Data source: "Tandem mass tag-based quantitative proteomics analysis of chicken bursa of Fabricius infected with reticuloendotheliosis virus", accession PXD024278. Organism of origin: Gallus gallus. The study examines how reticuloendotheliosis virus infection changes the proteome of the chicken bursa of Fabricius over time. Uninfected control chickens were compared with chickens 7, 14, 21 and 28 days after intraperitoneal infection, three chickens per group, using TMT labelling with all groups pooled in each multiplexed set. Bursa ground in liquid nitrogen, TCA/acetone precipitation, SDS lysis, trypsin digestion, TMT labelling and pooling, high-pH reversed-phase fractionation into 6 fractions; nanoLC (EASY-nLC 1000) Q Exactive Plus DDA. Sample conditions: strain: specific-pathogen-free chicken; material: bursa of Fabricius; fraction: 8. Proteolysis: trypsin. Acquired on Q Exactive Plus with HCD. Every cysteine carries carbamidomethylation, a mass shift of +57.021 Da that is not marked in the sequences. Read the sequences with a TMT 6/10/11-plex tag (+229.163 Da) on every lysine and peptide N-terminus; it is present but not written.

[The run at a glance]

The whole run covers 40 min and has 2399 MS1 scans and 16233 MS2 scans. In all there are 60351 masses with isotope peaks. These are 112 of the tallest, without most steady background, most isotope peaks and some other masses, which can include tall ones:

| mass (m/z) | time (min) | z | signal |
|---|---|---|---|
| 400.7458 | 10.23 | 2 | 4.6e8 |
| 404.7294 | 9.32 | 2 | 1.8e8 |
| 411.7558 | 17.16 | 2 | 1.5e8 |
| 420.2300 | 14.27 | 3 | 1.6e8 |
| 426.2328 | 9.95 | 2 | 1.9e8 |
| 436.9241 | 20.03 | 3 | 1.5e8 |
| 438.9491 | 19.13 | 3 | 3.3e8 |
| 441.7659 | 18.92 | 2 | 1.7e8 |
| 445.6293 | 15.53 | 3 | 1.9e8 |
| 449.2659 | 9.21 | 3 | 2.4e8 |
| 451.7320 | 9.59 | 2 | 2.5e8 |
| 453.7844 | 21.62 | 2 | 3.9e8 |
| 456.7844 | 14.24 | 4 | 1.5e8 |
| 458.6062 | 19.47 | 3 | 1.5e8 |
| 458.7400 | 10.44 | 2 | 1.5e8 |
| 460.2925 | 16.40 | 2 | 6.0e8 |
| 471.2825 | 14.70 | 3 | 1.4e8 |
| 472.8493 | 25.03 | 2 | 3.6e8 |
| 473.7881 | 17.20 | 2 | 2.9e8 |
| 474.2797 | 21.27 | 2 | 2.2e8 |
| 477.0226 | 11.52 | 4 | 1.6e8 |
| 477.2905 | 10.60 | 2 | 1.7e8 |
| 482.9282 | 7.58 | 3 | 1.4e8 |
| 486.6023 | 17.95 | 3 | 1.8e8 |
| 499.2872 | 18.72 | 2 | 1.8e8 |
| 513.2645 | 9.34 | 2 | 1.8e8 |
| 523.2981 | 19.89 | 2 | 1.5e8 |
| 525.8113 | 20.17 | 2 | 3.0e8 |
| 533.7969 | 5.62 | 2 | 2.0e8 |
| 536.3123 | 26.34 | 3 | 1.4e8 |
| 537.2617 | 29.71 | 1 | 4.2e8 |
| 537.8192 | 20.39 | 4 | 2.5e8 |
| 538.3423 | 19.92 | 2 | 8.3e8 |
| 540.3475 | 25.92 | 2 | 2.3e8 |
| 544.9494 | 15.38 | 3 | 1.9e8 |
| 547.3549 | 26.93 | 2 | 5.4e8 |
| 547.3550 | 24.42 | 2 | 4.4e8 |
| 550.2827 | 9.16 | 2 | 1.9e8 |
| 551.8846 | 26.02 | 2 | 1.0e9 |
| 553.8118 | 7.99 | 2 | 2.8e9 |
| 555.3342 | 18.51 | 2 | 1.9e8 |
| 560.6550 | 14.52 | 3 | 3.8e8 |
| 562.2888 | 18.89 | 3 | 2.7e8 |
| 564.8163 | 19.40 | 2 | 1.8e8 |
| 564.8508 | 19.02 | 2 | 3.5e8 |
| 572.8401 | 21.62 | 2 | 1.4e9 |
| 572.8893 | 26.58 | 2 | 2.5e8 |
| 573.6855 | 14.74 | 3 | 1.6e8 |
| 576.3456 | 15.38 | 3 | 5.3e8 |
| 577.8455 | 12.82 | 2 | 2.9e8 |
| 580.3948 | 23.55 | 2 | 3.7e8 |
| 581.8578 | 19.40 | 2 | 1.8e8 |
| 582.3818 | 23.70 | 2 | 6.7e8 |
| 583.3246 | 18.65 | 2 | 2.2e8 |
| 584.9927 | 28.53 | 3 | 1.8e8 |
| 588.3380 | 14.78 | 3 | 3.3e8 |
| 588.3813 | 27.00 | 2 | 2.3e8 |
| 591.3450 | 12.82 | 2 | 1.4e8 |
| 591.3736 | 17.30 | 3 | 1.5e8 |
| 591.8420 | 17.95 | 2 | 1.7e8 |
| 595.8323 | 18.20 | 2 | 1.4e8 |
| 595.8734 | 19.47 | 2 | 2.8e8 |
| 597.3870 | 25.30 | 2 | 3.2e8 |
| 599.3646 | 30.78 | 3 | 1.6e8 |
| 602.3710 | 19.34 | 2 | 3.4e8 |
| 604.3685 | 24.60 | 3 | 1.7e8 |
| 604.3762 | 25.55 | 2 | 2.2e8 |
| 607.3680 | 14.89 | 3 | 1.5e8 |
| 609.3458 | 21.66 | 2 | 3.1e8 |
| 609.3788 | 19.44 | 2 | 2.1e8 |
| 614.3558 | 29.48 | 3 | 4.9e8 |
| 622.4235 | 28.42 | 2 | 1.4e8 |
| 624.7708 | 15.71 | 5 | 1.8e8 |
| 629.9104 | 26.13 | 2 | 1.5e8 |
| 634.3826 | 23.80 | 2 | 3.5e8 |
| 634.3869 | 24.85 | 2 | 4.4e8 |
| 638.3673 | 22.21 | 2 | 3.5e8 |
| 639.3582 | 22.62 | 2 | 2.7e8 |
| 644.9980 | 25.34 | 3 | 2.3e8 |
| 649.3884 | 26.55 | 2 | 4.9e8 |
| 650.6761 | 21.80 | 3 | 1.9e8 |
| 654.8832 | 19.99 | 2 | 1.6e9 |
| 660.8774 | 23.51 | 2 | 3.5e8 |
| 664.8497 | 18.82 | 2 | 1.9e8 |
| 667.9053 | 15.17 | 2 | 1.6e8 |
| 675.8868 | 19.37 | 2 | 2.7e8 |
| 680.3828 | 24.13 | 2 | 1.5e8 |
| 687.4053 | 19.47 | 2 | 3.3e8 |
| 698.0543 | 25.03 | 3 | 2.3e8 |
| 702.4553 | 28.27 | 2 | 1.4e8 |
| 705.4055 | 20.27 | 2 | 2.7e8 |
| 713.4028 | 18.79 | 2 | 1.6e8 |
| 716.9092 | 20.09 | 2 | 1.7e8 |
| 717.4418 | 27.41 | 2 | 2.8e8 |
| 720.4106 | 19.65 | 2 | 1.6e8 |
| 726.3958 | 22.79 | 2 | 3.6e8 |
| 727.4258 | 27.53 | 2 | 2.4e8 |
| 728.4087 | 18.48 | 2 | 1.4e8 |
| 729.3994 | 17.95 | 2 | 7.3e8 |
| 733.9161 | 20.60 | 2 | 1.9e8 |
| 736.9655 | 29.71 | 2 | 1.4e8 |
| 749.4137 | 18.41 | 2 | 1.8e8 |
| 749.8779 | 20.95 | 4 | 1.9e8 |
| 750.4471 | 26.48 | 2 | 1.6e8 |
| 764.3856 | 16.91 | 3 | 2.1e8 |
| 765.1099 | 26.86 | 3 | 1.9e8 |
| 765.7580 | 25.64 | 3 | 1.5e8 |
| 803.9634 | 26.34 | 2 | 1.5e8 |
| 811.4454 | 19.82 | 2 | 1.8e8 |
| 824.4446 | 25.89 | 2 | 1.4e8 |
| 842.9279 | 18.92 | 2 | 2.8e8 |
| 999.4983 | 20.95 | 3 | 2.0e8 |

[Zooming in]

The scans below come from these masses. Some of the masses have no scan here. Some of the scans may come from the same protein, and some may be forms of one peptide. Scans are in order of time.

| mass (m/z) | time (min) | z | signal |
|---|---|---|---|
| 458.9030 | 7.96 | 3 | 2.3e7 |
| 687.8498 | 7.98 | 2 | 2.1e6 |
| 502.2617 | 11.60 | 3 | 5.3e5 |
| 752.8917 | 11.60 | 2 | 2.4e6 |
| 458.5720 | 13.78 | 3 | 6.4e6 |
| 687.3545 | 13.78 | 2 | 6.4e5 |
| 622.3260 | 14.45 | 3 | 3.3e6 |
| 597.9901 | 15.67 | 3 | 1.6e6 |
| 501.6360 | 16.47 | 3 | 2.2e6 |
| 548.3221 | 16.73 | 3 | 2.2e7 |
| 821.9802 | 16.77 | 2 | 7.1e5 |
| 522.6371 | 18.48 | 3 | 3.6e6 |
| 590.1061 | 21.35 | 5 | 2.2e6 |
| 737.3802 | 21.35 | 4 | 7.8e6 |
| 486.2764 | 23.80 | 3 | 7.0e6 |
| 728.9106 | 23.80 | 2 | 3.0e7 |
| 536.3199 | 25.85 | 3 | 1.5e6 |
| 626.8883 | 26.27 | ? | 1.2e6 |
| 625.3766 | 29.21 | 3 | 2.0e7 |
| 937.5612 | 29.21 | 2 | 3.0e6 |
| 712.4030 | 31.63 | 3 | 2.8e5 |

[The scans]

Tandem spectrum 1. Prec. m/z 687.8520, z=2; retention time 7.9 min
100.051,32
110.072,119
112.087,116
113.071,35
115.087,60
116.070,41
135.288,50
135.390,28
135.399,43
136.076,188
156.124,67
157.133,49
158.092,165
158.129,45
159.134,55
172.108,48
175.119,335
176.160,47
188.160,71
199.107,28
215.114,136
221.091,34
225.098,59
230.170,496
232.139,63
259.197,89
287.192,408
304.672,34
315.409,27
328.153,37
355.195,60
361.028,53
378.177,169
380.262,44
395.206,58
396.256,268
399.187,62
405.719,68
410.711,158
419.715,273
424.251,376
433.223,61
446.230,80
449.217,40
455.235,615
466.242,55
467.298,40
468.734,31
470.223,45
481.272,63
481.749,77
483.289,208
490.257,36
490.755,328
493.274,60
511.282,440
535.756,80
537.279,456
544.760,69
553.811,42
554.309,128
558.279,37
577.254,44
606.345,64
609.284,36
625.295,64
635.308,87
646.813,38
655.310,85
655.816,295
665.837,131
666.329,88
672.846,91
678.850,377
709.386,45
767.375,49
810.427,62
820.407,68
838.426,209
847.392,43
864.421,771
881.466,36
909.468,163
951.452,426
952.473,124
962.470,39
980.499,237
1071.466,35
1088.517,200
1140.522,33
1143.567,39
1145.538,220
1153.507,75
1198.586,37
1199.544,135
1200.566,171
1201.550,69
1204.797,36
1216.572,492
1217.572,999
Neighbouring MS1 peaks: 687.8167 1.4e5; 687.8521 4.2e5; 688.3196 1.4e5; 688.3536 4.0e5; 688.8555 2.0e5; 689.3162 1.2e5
Explained peaks: 175.119 y1 +R, 232.139 y2 +G, 395.206 y3 +Y, 466.242 y4 +A, 537.279 y5 +A, 767.375 y7 +TE, 864.421 y8 +P, 951.452 y9 +S, 1088.517 y10 +H, 544.760 y10++, 287.192 b1 +G, 424.251 b2 +H, 511.282 b3 +S, 709.386 b5 +PT, 355.195 b5++, 838.426 b6 +E, 419.715 b6++, 909.468 b7 +A, 455.235 b7++, 980.499 b8 +A, 490.755 b8++, 1143.567 b9 +Y, 158.092 y1-NH3, 215.114 y2-NH3, 378.177 y3-NH3, 449.217 y4-NH3, 847.392 y8-NH3, 535.756 y10-H2O++, 493.274 b3-H2O, 820.407 b6-H2O, 410.711 b6-H2O++, 446.230 b7-H2O++, 481.749 b8-H2O++, 259.197 a1, 396.256 a2, 483.289 a3, 810.427 a6, 881.466 a7, 678.850 parent-H2O++, 199.107 int. PT, 221.091 int. YG, 225.098 int. HS, 328.153 int. PTE, 399.187 int. PTEA, 470.223 int. PTEAA, 110.072 imm. H, 112.087 imm. R-NH3, 136.076 imm. Y, 230.170 intact tag
Peptide: GHSPTEAAYGR
Confidence in the match: 0.99

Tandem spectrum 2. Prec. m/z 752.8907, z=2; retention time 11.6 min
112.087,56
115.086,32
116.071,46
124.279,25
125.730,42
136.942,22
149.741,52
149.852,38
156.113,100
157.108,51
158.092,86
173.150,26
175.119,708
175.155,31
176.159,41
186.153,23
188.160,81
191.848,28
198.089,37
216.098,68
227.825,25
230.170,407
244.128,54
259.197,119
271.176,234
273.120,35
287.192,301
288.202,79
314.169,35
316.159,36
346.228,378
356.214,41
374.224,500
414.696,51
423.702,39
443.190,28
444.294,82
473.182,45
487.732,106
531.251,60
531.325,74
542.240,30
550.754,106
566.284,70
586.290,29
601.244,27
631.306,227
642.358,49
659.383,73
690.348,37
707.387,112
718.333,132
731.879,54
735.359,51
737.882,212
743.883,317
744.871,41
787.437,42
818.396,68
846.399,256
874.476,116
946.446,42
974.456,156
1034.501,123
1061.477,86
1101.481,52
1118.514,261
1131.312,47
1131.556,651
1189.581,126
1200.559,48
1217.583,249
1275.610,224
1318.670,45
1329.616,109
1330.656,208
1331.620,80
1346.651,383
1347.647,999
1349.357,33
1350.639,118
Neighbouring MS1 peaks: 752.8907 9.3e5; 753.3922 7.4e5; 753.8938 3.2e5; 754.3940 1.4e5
Explained peaks: 175.119 y1 +R, 288.202 y2 +L, 444.294 y4 +GV, 531.325 y5 +S, 659.383 y6 +Q, 787.437 y7 +Q, 874.476 y8 +S, 1034.501 y9 +C, 1131.556 y10 +P, 566.284 y10++, 287.192 b1 +G, 374.224 b2 +S, 631.306 b4 +PC, 718.333 b5 +S, 846.399 b6 +Q, 974.456 b7 +Q, 1061.477 b8 +S, 1118.514 b9 +G, 1217.583 b10 +V, 1330.656 b11 +L, 157.108 y1-H2O, 158.092 y1-NH3, 271.176 y2-NH3, 642.358 y6-NH3, 356.214 b2-H2O, 1101.481 b9-NH3, 1200.559 b10-NH3, 259.197 a1, 346.228 a2, 690.348 a5, 1189.581 a10, 743.883 parent-H2O++, 198.089 int. SQ-H2O, 216.098 int. SQ, 244.128 int. SGV, 273.120 int. QSG, 473.182 int. PCSQ, 601.244 int. PCSQQ, 112.087 imm. R-NH3, 230.170 intact tag
Peptide: GSPCSQQSGVLR
Confidence in the match: 0.99

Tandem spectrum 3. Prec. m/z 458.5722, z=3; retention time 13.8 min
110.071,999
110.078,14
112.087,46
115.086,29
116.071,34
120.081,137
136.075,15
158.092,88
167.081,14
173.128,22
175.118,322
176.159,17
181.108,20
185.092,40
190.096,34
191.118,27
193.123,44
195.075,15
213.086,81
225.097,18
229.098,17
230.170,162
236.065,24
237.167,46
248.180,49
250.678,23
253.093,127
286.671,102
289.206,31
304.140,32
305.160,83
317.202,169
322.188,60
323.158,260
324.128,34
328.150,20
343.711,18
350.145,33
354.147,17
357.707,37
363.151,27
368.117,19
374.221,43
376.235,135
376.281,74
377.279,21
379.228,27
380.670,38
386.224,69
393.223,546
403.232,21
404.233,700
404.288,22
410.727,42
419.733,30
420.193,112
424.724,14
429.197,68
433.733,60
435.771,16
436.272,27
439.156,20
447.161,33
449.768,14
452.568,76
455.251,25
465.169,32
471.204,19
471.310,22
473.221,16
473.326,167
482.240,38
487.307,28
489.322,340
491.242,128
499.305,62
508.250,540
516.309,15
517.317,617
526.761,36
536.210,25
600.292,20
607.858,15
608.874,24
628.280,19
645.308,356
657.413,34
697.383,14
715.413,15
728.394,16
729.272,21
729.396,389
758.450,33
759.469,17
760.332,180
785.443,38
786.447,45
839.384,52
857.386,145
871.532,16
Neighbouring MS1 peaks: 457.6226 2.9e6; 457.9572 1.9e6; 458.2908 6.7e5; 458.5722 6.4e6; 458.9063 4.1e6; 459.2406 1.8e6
Explained peaks: 175.118 y1 +R, 322.188 y2 +F, 393.223 y3 +A, 508.250 y4 +D, 645.308 y5 +H, 323.158 y5++, 760.332 y6 +D, 380.670 y6++, 857.386 y7 +P, 429.197 y7++, 317.202 b1 +S, 404.233 b2 +S, 517.317 b3 +L, 729.396 b5 +PD, 433.733 b6++ +H, 491.242 b7++ +D, 526.761 b8++ +A, 600.292 b9++ +F, 158.092 y1-NH3, 305.160 y2-NH3, 628.280 y5-NH3, 839.384 y7-H2O, 420.193 y7-H2O++, 386.224 b2-H2O, 499.305 b3-H2O, 424.724 b6-H2O++, 482.240 b7-H2O++, 289.206 a1, 376.235 a2, 489.322 a3, 452.568 parent-H2O+++, 185.092 int. PD-CO, 213.086 int. PD, 225.097 int. DH-CO, 253.093 int. DH, 324.128 int. HDA, 350.145 int. PDH, 368.117 int. DHD, 439.156 int. DHDA, 465.169 int. PDHD, 536.210 int. PDHDA, 110.071 imm. H, 112.087 imm. R-NH3, 120.081 imm. F, 230.170 intact tag
Peptide: SSLPDHDAFR
Confidence in the match: 0.99

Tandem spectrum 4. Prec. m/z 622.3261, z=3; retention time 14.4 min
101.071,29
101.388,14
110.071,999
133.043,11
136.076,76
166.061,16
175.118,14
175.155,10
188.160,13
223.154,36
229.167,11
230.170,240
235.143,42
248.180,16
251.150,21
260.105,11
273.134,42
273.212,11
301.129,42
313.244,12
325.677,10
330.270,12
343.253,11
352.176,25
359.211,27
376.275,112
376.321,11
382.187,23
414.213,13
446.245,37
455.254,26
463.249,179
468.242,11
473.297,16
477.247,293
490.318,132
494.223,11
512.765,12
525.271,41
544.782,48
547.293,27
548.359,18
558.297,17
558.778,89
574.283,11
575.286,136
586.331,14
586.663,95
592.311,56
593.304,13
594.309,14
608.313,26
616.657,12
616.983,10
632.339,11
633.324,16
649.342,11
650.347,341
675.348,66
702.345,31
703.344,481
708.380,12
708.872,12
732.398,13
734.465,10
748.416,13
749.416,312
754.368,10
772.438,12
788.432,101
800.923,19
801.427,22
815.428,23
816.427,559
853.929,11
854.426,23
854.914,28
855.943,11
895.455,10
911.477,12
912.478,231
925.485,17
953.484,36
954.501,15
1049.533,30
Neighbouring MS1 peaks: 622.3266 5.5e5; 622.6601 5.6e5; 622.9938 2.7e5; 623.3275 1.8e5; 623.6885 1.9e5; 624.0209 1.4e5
Explained peaks: 376.275 y1 +K, 490.318 y2 +N, 650.347 y3 +C, 325.677 y3++, 749.416 y4 +V, 912.478 y5 +Y, 1049.533 y6 +H, 525.271 y6++, 359.211 b1 +E, 446.245 b2 +S, 575.286 b3 +E, 703.344 b4 +Q, 816.427 b5 +L, 953.484 b6 +H, 477.247 b6++, 558.778 b7++ +Y, 608.313 b8++ +V, 632.339 y3-H2O, 633.324 y3-NH3, 895.455 y5-NH3, 468.242 b6-H2O++, 547.293 a3, 675.348 a4, 788.432 a5, 925.485 a6, 223.154 int. LH-CO, 251.150 int. LH, 260.105 int. VC, 273.134 int. HY-CO, 301.129 int. HY, 414.213 int. LHY, 101.071 imm. Q, 110.071 imm. H, 133.043 imm. C(cam), 136.076 imm. Y, 230.170 intact tag
Peptide: ESEQLHYVCNK
Confidence in the match: 0.99

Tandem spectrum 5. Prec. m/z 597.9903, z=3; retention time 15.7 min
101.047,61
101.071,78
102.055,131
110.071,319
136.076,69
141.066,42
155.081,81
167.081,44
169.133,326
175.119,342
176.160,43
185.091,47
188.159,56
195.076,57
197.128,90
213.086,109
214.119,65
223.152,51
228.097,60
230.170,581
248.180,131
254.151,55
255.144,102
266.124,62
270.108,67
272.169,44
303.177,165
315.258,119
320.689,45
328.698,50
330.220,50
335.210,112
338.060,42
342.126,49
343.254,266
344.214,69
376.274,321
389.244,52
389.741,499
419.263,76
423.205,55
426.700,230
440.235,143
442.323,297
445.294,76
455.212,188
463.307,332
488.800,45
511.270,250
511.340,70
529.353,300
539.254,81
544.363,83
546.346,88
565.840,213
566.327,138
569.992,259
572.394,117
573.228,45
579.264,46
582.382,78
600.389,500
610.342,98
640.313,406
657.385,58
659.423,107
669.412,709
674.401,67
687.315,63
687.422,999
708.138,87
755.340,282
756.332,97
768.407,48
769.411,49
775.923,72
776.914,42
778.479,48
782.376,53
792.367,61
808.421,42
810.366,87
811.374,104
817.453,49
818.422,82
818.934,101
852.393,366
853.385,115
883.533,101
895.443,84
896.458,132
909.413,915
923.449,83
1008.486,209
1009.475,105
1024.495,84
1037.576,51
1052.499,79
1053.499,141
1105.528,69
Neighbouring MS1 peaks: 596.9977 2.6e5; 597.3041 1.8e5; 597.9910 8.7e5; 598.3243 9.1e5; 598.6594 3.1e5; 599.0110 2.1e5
Explained peaks: 175.119 y1 +R, 303.177 y2 +Q, 440.235 y3 +H, 511.270 y4 +A, 640.313 y5 +E, 755.340 y6 +D, 852.393 y7 +P, 426.700 y7++, 909.413 y8 +G, 455.212 y8++, 1008.486 y9 +V, 1105.528 y10 +P, 343.254 b1 +I, 442.323 b2 +V, 529.353 b3 +S, 600.389 b4 +A, 687.422 b5 +S, 883.533 b7 +PV, 423.205 y3-NH3, 511.340 b3-H2O, 582.382 b4-H2O, 669.412 b5-H2O, 315.258 a1, 572.394 a4, 659.423 a5, 155.081 int. GP, 167.081 int. SP-H2O, 169.133 int. PV-CO, 185.091 int. SP, 197.128 int. PV, 213.086 int. PD, 254.151 int. PVG, 266.124 int. HQ, 270.108 int. GPD, 342.126 int. PDE, 101.071 imm. Q, 102.055 imm. E, 110.071 imm. H, 230.170 intact tag
Peptide: IVSASPVGPDEAHQR
Confidence in the match: 0.99

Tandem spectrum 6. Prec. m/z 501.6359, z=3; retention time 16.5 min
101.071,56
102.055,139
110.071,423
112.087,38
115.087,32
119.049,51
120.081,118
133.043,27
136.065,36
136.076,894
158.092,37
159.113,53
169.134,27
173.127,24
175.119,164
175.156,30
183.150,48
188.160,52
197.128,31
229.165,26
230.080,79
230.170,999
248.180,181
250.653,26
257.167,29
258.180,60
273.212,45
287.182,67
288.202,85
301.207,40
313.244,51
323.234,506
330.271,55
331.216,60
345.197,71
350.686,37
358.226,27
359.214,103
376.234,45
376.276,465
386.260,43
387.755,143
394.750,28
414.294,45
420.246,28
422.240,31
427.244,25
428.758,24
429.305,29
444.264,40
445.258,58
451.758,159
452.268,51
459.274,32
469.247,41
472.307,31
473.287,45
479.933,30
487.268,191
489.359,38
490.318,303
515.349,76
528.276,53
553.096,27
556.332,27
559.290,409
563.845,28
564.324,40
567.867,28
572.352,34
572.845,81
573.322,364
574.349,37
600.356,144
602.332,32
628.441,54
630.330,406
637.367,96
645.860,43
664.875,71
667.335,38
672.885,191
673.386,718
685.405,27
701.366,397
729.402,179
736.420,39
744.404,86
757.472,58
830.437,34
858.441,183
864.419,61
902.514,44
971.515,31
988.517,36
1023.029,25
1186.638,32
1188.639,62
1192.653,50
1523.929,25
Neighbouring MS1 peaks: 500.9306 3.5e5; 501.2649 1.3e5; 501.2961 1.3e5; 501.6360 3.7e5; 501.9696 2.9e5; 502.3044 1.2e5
Explained peaks: 376.276 y1 +K, 323.234 y3++ +LR, 387.755 y4++ +E, 452.268 y5++ +E, 572.845 y7++ +QL, 359.214 b1 +E, 487.268 b2 +Q, 600.356 b3 +L, 729.402 b4 +E, 858.441 b5 +E, 971.515 b6 +L, 564.324 b7++ +R, 515.349 y2-NH3, 258.180 y2-NH3++, 628.441 y3-NH3, 757.472 y4-NH3, 563.845 y7-H2O++, 331.216 a1, 459.274 a2, 572.352 a3, 528.276 int. EELR, 101.071 imm. Q, 102.055 imm. E, 112.087 imm. R-NH3, 230.170 intact tag
Peptide: EQLEELRK
Confidence in the match: 0.99

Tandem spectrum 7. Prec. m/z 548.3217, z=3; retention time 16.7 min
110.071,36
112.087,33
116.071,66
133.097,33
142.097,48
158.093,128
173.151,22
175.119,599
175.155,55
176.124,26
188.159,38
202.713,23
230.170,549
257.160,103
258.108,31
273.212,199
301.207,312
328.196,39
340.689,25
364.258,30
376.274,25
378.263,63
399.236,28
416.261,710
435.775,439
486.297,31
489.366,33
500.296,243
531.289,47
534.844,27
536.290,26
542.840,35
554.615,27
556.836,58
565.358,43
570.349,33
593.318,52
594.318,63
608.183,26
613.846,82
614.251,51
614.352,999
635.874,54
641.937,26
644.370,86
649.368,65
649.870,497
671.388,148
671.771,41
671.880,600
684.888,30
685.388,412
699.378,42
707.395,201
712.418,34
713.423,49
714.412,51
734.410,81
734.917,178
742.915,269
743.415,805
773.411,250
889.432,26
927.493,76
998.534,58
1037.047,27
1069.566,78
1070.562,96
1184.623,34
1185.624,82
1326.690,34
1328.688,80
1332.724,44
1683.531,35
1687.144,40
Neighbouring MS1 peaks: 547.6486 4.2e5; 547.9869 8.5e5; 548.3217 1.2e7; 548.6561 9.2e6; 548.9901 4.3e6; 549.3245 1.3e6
Explained peaks: 175.119 y1 +R, 416.261 y4 +AAV, 531.289 y5 +D, 644.370 y6 +I, 773.411 y7 +E, 671.880 y10++ +PKD, 301.207 b1 +A, 378.263 b3++ +PK, 435.775 b4++ +D, 500.296 b5++ +E, 556.836 b6++ +I, 614.352 b7++ +D, 649.870 b8++ +A, 685.388 b9++ +A, 734.917 b10++ +V, 158.093 y1-NH3, 257.160 y2-NH3, 328.196 y3-NH3, 399.236 y4-NH3, 273.212 a1, 258.108 int. DAA, 927.493 int. PKDEID, 112.087 imm. R-NH3, 230.170 intact tag
Peptide: APKDEIDAAVR
Confidence in the match: 0.99

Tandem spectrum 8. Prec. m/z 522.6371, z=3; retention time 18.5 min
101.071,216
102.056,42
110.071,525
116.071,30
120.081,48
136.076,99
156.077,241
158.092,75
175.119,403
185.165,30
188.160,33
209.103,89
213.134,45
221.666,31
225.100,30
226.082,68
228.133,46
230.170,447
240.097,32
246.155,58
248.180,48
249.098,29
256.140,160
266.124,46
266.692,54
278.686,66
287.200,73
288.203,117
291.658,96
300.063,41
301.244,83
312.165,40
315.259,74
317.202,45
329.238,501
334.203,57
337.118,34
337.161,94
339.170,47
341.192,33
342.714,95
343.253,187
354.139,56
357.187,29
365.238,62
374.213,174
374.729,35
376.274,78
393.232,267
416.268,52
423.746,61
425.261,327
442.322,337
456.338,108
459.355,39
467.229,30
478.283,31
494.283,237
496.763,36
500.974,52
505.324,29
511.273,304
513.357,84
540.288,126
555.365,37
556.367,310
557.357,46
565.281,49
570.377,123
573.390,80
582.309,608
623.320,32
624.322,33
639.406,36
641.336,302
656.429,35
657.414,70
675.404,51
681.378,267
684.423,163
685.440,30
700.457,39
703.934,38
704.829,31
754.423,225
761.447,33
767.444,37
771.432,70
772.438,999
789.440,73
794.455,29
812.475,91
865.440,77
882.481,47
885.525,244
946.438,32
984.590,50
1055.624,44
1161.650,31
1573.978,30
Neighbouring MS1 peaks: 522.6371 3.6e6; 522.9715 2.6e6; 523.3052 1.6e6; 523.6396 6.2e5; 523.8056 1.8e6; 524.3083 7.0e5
Explained peaks: 175.119 y1 +R, 246.155 y2 +A, 374.213 y3 +Q, 511.273 y4 +H, 256.140 y4++, 582.309 y5 +A, 291.658 y5++, 681.378 y6 +V, 341.192 y6++, 794.455 y7 +L, 343.253 b1 +I, 456.338 b2 +I, 513.357 b3 +G, 570.377 b4 +G, 657.414 b5 +S, 772.438 b6 +D, 885.525 b7 +L, 984.590 b8 +V, 1055.624 b9 +A, 158.092 y1-NH3, 357.187 y3-NH3, 565.281 y5-NH3, 639.406 b5-H2O, 754.423 b6-H2O, 315.259 a1, 209.103 int. AH, 228.133 int. IGG, 266.124 int. HQ, 337.161 int. AHQ, 101.071 imm. Q, 110.071 imm. H, 230.170 intact tag
Peptide: IIGGSDLVAHQAR
Confidence in the match: 0.99

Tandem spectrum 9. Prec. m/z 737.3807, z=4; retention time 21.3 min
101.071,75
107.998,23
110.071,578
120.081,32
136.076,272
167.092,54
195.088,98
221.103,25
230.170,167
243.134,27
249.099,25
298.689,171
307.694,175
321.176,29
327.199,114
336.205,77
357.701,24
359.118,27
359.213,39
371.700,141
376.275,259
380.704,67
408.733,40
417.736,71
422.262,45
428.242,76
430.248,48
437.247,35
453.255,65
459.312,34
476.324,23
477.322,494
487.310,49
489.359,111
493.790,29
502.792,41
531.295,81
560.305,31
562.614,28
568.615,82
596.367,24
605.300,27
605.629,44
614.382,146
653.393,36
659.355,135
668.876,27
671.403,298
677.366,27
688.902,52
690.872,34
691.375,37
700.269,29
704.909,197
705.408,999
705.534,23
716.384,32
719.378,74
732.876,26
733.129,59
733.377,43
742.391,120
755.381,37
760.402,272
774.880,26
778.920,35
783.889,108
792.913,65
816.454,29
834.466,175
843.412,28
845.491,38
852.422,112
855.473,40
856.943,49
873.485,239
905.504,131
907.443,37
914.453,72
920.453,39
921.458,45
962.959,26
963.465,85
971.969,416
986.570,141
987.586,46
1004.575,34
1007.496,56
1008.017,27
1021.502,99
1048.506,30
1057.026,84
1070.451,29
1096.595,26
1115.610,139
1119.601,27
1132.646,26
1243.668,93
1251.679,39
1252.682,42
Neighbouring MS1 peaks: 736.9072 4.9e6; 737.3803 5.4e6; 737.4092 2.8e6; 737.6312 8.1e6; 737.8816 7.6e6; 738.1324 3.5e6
Explained peaks: 376.275 y1 +K, 477.322 y2 +T, 614.382 y3 +H, 307.694 y3++, 671.403 y4 +G, 336.205 y4++, 834.466 y5 +Y, 417.736 y5++, 905.504 y6 +A, 453.255 y6++, 1004.575 y7 +V, 502.792 y7++, 1119.601 y8 +D, 560.305 y8++, 755.381 y11++ +FQD, 783.889 y12++ +G, 852.422 y13++ +H, 568.615 y13+++, 359.213 b1 +E, 430.248 b2 +A, 531.295 b3 +T, 659.355 b4 +Q, 760.402 b5 +T, 873.485 b6 +L, 986.570 b7 +L, 1115.610 b8 +E, 1243.668 b9 +Q, 690.872 b10++ +H, 719.378 b11++ +G, 792.913 b12++ +F, 856.943 b13++ +Q, 914.453 b14++ +D, 971.969 b15++ +D, 1021.502 b16++ +V, 1057.026 b17++ +A, 459.312 y2-H2O, 596.367 y3-H2O, 298.689 y3-H2O++, 653.393 y4-H2O, 327.199 y4-H2O++, 816.454 y5-H2O, 408.733 y5-H2O++, 774.880 y12-H2O++, 843.412 y13-H2O++, 907.443 y14-H2O++, 742.391 b5-H2O, 855.473 b6-H2O, 962.959 b15-H2O++, 963.465 b15-NH3++, 1048.506 b17-NH3++, 845.491 a6, 732.876 parent-H2O++++, 733.129 parent-NH3++++, 167.092 int. HG-CO, 195.088 int. HG, 243.134 int. LE, 359.118 int. QDD, 101.071 imm. Q, 110.071 imm. H, 120.081 imm. F, 136.076 imm. Y, 230.170 intact tag, 691.375 b10++ 13C, 733.377 parent-NH3++++ 13C
Peptide: EATQTLLEQHGFQDDVAYGHTK
Confidence in the match: 0.99

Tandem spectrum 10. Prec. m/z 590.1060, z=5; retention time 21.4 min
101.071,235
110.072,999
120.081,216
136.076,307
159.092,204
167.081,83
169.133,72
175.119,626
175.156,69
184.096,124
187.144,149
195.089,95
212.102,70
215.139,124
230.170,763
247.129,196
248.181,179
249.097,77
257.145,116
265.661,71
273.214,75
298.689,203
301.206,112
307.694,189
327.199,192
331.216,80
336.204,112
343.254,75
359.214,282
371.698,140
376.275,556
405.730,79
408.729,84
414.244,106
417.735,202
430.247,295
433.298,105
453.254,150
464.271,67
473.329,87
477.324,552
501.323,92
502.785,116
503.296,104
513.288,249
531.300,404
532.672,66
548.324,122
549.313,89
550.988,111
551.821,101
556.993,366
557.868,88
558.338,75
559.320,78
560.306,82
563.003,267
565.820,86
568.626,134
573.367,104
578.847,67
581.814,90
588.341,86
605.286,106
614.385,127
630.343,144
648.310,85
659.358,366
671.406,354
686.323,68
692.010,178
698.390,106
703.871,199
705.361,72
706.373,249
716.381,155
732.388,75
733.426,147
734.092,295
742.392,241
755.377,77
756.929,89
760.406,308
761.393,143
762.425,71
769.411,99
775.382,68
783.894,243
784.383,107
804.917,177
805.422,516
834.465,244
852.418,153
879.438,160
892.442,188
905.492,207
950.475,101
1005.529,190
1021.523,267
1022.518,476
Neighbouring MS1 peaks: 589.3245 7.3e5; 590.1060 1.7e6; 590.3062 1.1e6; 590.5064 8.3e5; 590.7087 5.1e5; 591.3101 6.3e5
Same neutral mass as scan 9, at another charge and at about the same time. The peaks in common include scan 9's y6, y6++, y7++, y8++, y11++, y12++, y13++ and y13+++.
Explained peaks: 376.275 y1 +K, 477.324 y2 +T, 614.385 y3 +H, 307.694 y3++, 671.406 y4 +G, 336.204 y4++, 834.465 y5 +Y, 417.735 y5++, 905.492 y6 +A, 453.254 y6++, 502.785 y7++ +V, 560.306 y8++ +D, 755.377 y11++ +FQD, 783.894 y12++ +G, 852.418 y13++ +H, 568.626 y13+++, 692.010 y16+++ +LEQ, 359.214 b1 +E, 430.247 b2 +A, 531.300 b3 +T, 659.358 b4 +Q, 760.406 b5 +T, 1021.523 b16++, 298.689 y3-H2O++, 327.199 y4-H2O++, 408.729 y5-H2O++, 775.382 y12-NH3++, 513.288 b3-H2O, 742.392 b5-H2O, 331.216 a1, 503.296 a3, 187.144 int. TL-CO, 195.089 int. HG, 215.139 int. TL, 101.071 imm. Q, 110.072 imm. H, 120.081 imm. F, 136.076 imm. Y, 230.170 intact tag
Peptide: EATQTLLEQHGFQDDVAYGHTK
Confidence in the match: 0.99

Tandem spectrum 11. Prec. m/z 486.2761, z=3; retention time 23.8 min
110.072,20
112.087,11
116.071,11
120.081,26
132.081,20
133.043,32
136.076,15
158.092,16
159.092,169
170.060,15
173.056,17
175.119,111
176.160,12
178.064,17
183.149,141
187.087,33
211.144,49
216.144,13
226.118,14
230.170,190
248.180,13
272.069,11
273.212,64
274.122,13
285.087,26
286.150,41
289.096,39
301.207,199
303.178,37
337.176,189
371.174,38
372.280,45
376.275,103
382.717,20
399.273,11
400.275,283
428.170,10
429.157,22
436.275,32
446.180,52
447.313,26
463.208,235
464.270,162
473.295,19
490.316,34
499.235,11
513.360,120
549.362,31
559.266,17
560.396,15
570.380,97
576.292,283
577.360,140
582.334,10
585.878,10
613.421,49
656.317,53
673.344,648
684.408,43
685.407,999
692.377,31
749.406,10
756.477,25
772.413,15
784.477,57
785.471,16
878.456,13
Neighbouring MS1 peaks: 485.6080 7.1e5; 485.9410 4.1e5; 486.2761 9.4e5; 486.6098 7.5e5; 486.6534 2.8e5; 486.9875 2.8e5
Explained peaks: 175.119 y1 +R, 303.178 y2 +Q, 463.208 y3 +C, 576.292 y4 +L, 673.344 y5 +P, 337.176 y5++, 772.413 y6 +V, 301.207 b1 +A, 400.275 b2 +V, 513.360 b3 +L, 570.380 b4 +G, 685.407 b5 +D, 784.477 b6 +V, 158.092 y1-NH3, 286.150 y2-NH3, 446.180 y3-NH3, 559.266 y4-NH3, 656.317 y5-NH3, 273.212 a1, 372.280 a2, 756.477 a6, 173.056 int. GD, 183.149 int. PL-CO, 211.144 int. PL, 274.122 int. LC, 289.096 int. CQ, 371.174 int. PLC, 499.235 int. PLCQ, 112.087 imm. R-NH3, 133.043 imm. C(cam), 230.170 intact tag
Peptide: AVLGDVPLCQR
Confidence in the match: 0.99

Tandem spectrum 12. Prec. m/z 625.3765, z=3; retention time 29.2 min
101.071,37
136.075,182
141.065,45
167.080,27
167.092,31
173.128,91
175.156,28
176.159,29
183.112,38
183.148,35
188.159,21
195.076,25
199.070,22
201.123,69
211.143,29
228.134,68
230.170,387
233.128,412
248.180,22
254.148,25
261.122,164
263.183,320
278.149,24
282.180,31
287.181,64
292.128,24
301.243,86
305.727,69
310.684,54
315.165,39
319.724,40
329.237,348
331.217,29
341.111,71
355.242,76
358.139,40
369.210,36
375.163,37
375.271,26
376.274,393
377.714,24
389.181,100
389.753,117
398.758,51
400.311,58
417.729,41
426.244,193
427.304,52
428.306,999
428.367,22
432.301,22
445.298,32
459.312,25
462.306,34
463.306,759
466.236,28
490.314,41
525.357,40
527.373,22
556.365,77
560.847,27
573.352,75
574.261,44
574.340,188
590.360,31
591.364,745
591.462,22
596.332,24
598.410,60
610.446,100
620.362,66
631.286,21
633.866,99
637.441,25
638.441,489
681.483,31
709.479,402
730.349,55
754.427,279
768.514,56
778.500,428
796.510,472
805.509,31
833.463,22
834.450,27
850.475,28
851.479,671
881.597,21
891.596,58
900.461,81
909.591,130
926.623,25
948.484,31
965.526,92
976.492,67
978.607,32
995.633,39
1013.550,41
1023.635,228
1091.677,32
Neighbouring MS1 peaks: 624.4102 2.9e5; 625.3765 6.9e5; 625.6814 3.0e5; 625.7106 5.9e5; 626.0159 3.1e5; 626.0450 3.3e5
Explained peaks: 376.274 y1 +K, 463.306 y2 +S, 591.364 y3 +Q, 754.427 y4 +Y, 377.714 y4++, 851.479 y5 +P, 426.244 y5++, 965.526 y6 +N, 329.237 b1 +V, 428.306 b2 +V, 525.357 b3 +P, 638.441 b4 +I, 709.479 b5 +A, 796.510 b6 +S, 909.591 b7 +L, 1023.635 b8 +N, 445.298 y2-H2O, 573.352 y3-H2O, 574.340 y3-NH3, 287.181 y3-H2O++, 833.463 y5-H2O, 834.450 y5-NH3, 417.729 y5-NH3++, 778.500 b6-H2O, 301.243 a1, 400.311 a2, 610.446 a4, 681.483 a5, 768.514 a6, 881.597 a7, 173.128 int. SL-CO, 183.112 int. SL-H2O, 183.148 int. PI-CO, 201.123 int. SL, 211.143 int. PI, 228.134 int. LN, 233.128 int. PY-CO, 261.122 int. PY, 282.180 int. PIA, 292.128 int. YQ, 315.165 int. SLN, 369.210 int. PIAS, 375.163 int. NPY, 389.181 int. PYQ, 101.071 imm. Q, 136.075 imm. Y, 230.170 intact tag
Peptide: VVPIASLNPYQSK
Confidence in the match: 0.99

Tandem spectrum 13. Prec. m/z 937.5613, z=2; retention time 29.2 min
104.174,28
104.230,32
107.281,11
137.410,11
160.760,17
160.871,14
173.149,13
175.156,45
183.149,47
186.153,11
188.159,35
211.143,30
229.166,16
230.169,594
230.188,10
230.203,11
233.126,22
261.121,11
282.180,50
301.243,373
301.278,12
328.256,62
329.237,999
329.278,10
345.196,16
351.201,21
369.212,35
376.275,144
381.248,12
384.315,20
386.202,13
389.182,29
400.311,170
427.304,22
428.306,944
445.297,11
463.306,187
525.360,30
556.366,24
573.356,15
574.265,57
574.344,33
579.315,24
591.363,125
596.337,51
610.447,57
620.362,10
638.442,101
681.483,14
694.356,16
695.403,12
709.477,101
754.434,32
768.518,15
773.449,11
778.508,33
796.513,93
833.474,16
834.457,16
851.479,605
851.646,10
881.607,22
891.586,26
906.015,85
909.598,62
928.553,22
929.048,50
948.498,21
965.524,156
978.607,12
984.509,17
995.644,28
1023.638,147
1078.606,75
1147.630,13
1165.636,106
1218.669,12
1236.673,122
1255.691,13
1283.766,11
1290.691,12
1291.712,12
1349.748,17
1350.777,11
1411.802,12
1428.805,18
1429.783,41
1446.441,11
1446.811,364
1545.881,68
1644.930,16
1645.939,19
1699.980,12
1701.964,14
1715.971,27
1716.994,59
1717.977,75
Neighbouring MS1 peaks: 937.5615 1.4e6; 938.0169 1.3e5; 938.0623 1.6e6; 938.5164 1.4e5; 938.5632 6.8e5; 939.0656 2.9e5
Same neutral mass as scan 12, at another charge and at about the same time. The peaks in common include scan 12's b7, b8, y1, y2, y3, y4, y5 and y6.
Explained peaks: 376.275 y1 +K, 463.306 y2 +S, 591.363 y3 +Q, 754.434 y4 +Y, 851.479 y5 +P, 965.524 y6 +N, 1078.606 y7 +L, 1165.636 y8 +S, 1236.673 y9 +A, 1349.748 y10 +I, 1446.811 y11 +P, 1545.881 y12 +V, 773.449 y12++, 329.237 b1 +V, 428.306 b2 +V, 525.360 b3 +P, 638.442 b4 +I, 709.477 b5 +A, 796.513 b6 +S, 909.598 b7 +L, 1023.638 b8 +N, 1411.802 b11 +PYQ, 445.297 y2-H2O, 573.356 y3-H2O, 574.344 y3-NH3, 833.474 y5-H2O, 834.457 y5-NH3, 948.498 y6-NH3, 1147.630 y8-H2O, 1218.669 y9-H2O, 1428.805 y11-H2O, 1429.783 y11-NH3, 778.508 b6-H2O, 891.586 b7-H2O, 301.243 a1, 400.311 a2, 610.447 a4, 681.483 a5, 768.518 a6, 995.644 a8, 928.553 parent-H2O++, 929.048 parent-NH3++, 183.149 int. PI-CO, 211.143 int. PI, 233.126 int. PY-CO, 261.121 int. PY, 282.180 int. PIA, 369.212 int. PIAS, 381.248 int. VPIA, 386.202 int. ASLN, 389.182 int. PYQ, 596.337 int. PIASLN, 230.169 intact tag
Peptide: VVPIASLNPYQSK
Confidence in the match: 0.99

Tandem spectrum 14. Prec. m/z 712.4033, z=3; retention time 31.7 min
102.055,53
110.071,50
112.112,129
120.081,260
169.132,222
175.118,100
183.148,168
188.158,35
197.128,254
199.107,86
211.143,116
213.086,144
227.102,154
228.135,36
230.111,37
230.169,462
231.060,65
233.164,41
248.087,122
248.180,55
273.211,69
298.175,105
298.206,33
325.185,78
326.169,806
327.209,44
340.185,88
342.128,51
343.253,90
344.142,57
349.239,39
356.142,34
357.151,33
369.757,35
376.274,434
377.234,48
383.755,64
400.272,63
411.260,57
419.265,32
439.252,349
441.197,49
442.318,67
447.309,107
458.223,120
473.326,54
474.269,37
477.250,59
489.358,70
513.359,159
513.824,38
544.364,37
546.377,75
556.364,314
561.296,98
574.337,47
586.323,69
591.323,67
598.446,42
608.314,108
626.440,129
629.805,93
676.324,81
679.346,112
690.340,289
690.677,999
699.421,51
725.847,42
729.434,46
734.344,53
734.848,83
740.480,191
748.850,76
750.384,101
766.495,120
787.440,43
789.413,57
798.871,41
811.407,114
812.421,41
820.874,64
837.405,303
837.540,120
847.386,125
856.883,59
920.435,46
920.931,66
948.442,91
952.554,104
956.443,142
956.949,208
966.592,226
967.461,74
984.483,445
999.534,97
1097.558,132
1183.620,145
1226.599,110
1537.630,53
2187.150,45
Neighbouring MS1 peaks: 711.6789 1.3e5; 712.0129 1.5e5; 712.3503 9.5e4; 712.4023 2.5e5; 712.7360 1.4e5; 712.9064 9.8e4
Explained peaks: 175.118 y1 +R, 474.269 y4 +TTP, 561.296 y5 +S, 676.324 y6 +N(+0.98), 789.413 y7 +L, 999.534 y9 +PL, 1183.620 y11 +PS, 343.253 b1 +L, 400.272 b2 +G, 513.359 b3 +L, 626.440 b4 +I, 740.480 b5 +N, 837.540 b6 +P, 952.554 b7 +D, 598.446 a4, 230.169 intact tag
Peptide: LGLINPDPSPLLN(+0.98)STTPR
Confidence in the match: 0.90

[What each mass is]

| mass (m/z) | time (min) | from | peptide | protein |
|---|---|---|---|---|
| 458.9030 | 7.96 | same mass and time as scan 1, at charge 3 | GHSPTEAAYGR | MYO1G |
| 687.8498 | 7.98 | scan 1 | GHSPTEAAYGR | MYO1G |
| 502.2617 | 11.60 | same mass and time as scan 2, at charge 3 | GSPCSQQSGVLR | FANCI |
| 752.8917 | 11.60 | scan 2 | GSPCSQQSGVLR | FANCI |
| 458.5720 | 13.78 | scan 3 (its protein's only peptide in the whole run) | SSLPDHDAFR | AKAP8 (rests on one peptide) |
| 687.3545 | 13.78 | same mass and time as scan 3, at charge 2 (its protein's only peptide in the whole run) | SSLPDHDAFR | AKAP8 (rests on one peptide) |
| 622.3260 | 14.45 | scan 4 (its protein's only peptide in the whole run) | ESEQLHYVCNK | CFH (rests on one peptide) |
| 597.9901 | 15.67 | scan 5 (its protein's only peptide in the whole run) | IVSASPVGPDEAHQR | PALM2AKAP2 (rests on one peptide) |
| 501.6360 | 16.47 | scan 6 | EQLEELRK | AASS |
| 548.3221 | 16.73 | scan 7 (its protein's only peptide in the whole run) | APKDEIDAAVR | WARS (rests on one peptide) |
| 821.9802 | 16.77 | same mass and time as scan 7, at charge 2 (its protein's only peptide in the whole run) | APKDEIDAAVR | WARS (rests on one peptide) |
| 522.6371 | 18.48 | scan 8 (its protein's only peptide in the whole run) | IIGGSDLVAHQAR | NBN (rests on one peptide) |
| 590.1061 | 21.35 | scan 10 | EATQTLLEQHGFQDDVAYGHTK | MYO1G |
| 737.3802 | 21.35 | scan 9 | EATQTLLEQHGFQDDVAYGHTK | MYO1G |
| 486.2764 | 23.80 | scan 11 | AVLGDVPLCQR | Eukaryotic translation elongation factor 1 gamma (A0A8V0X0T8) |
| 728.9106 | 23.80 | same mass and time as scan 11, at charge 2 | AVLGDVPLCQR | Eukaryotic translation elongation factor 1 gamma (A0A8V0X0T8) |
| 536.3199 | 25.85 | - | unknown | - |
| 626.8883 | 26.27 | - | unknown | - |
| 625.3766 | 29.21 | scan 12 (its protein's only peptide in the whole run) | VVPIASLNPYQSK | RPA1 (rests on one peptide) |
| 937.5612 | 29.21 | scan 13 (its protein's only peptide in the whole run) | VVPIASLNPYQSK | RPA1 (rests on one peptide) |
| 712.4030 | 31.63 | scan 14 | LGLINPDPSPLLN(+0.98)STTPR | AASS |

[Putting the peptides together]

- Scans 1, 9 and 10: 2 peptides of Unconventional myosin-Ig (MYO1G, Q5ZMC2). These scans cover residues 331-341 and 658-679 of its 1007 residues.
- Scans 6 and 14: 2 peptides of Alpha-aminoadipic semialdehyde synthase, mitochondrial (AASS, A0A8V0XA66). These scans cover residues 516-523 and 742-759 of its 928 residues.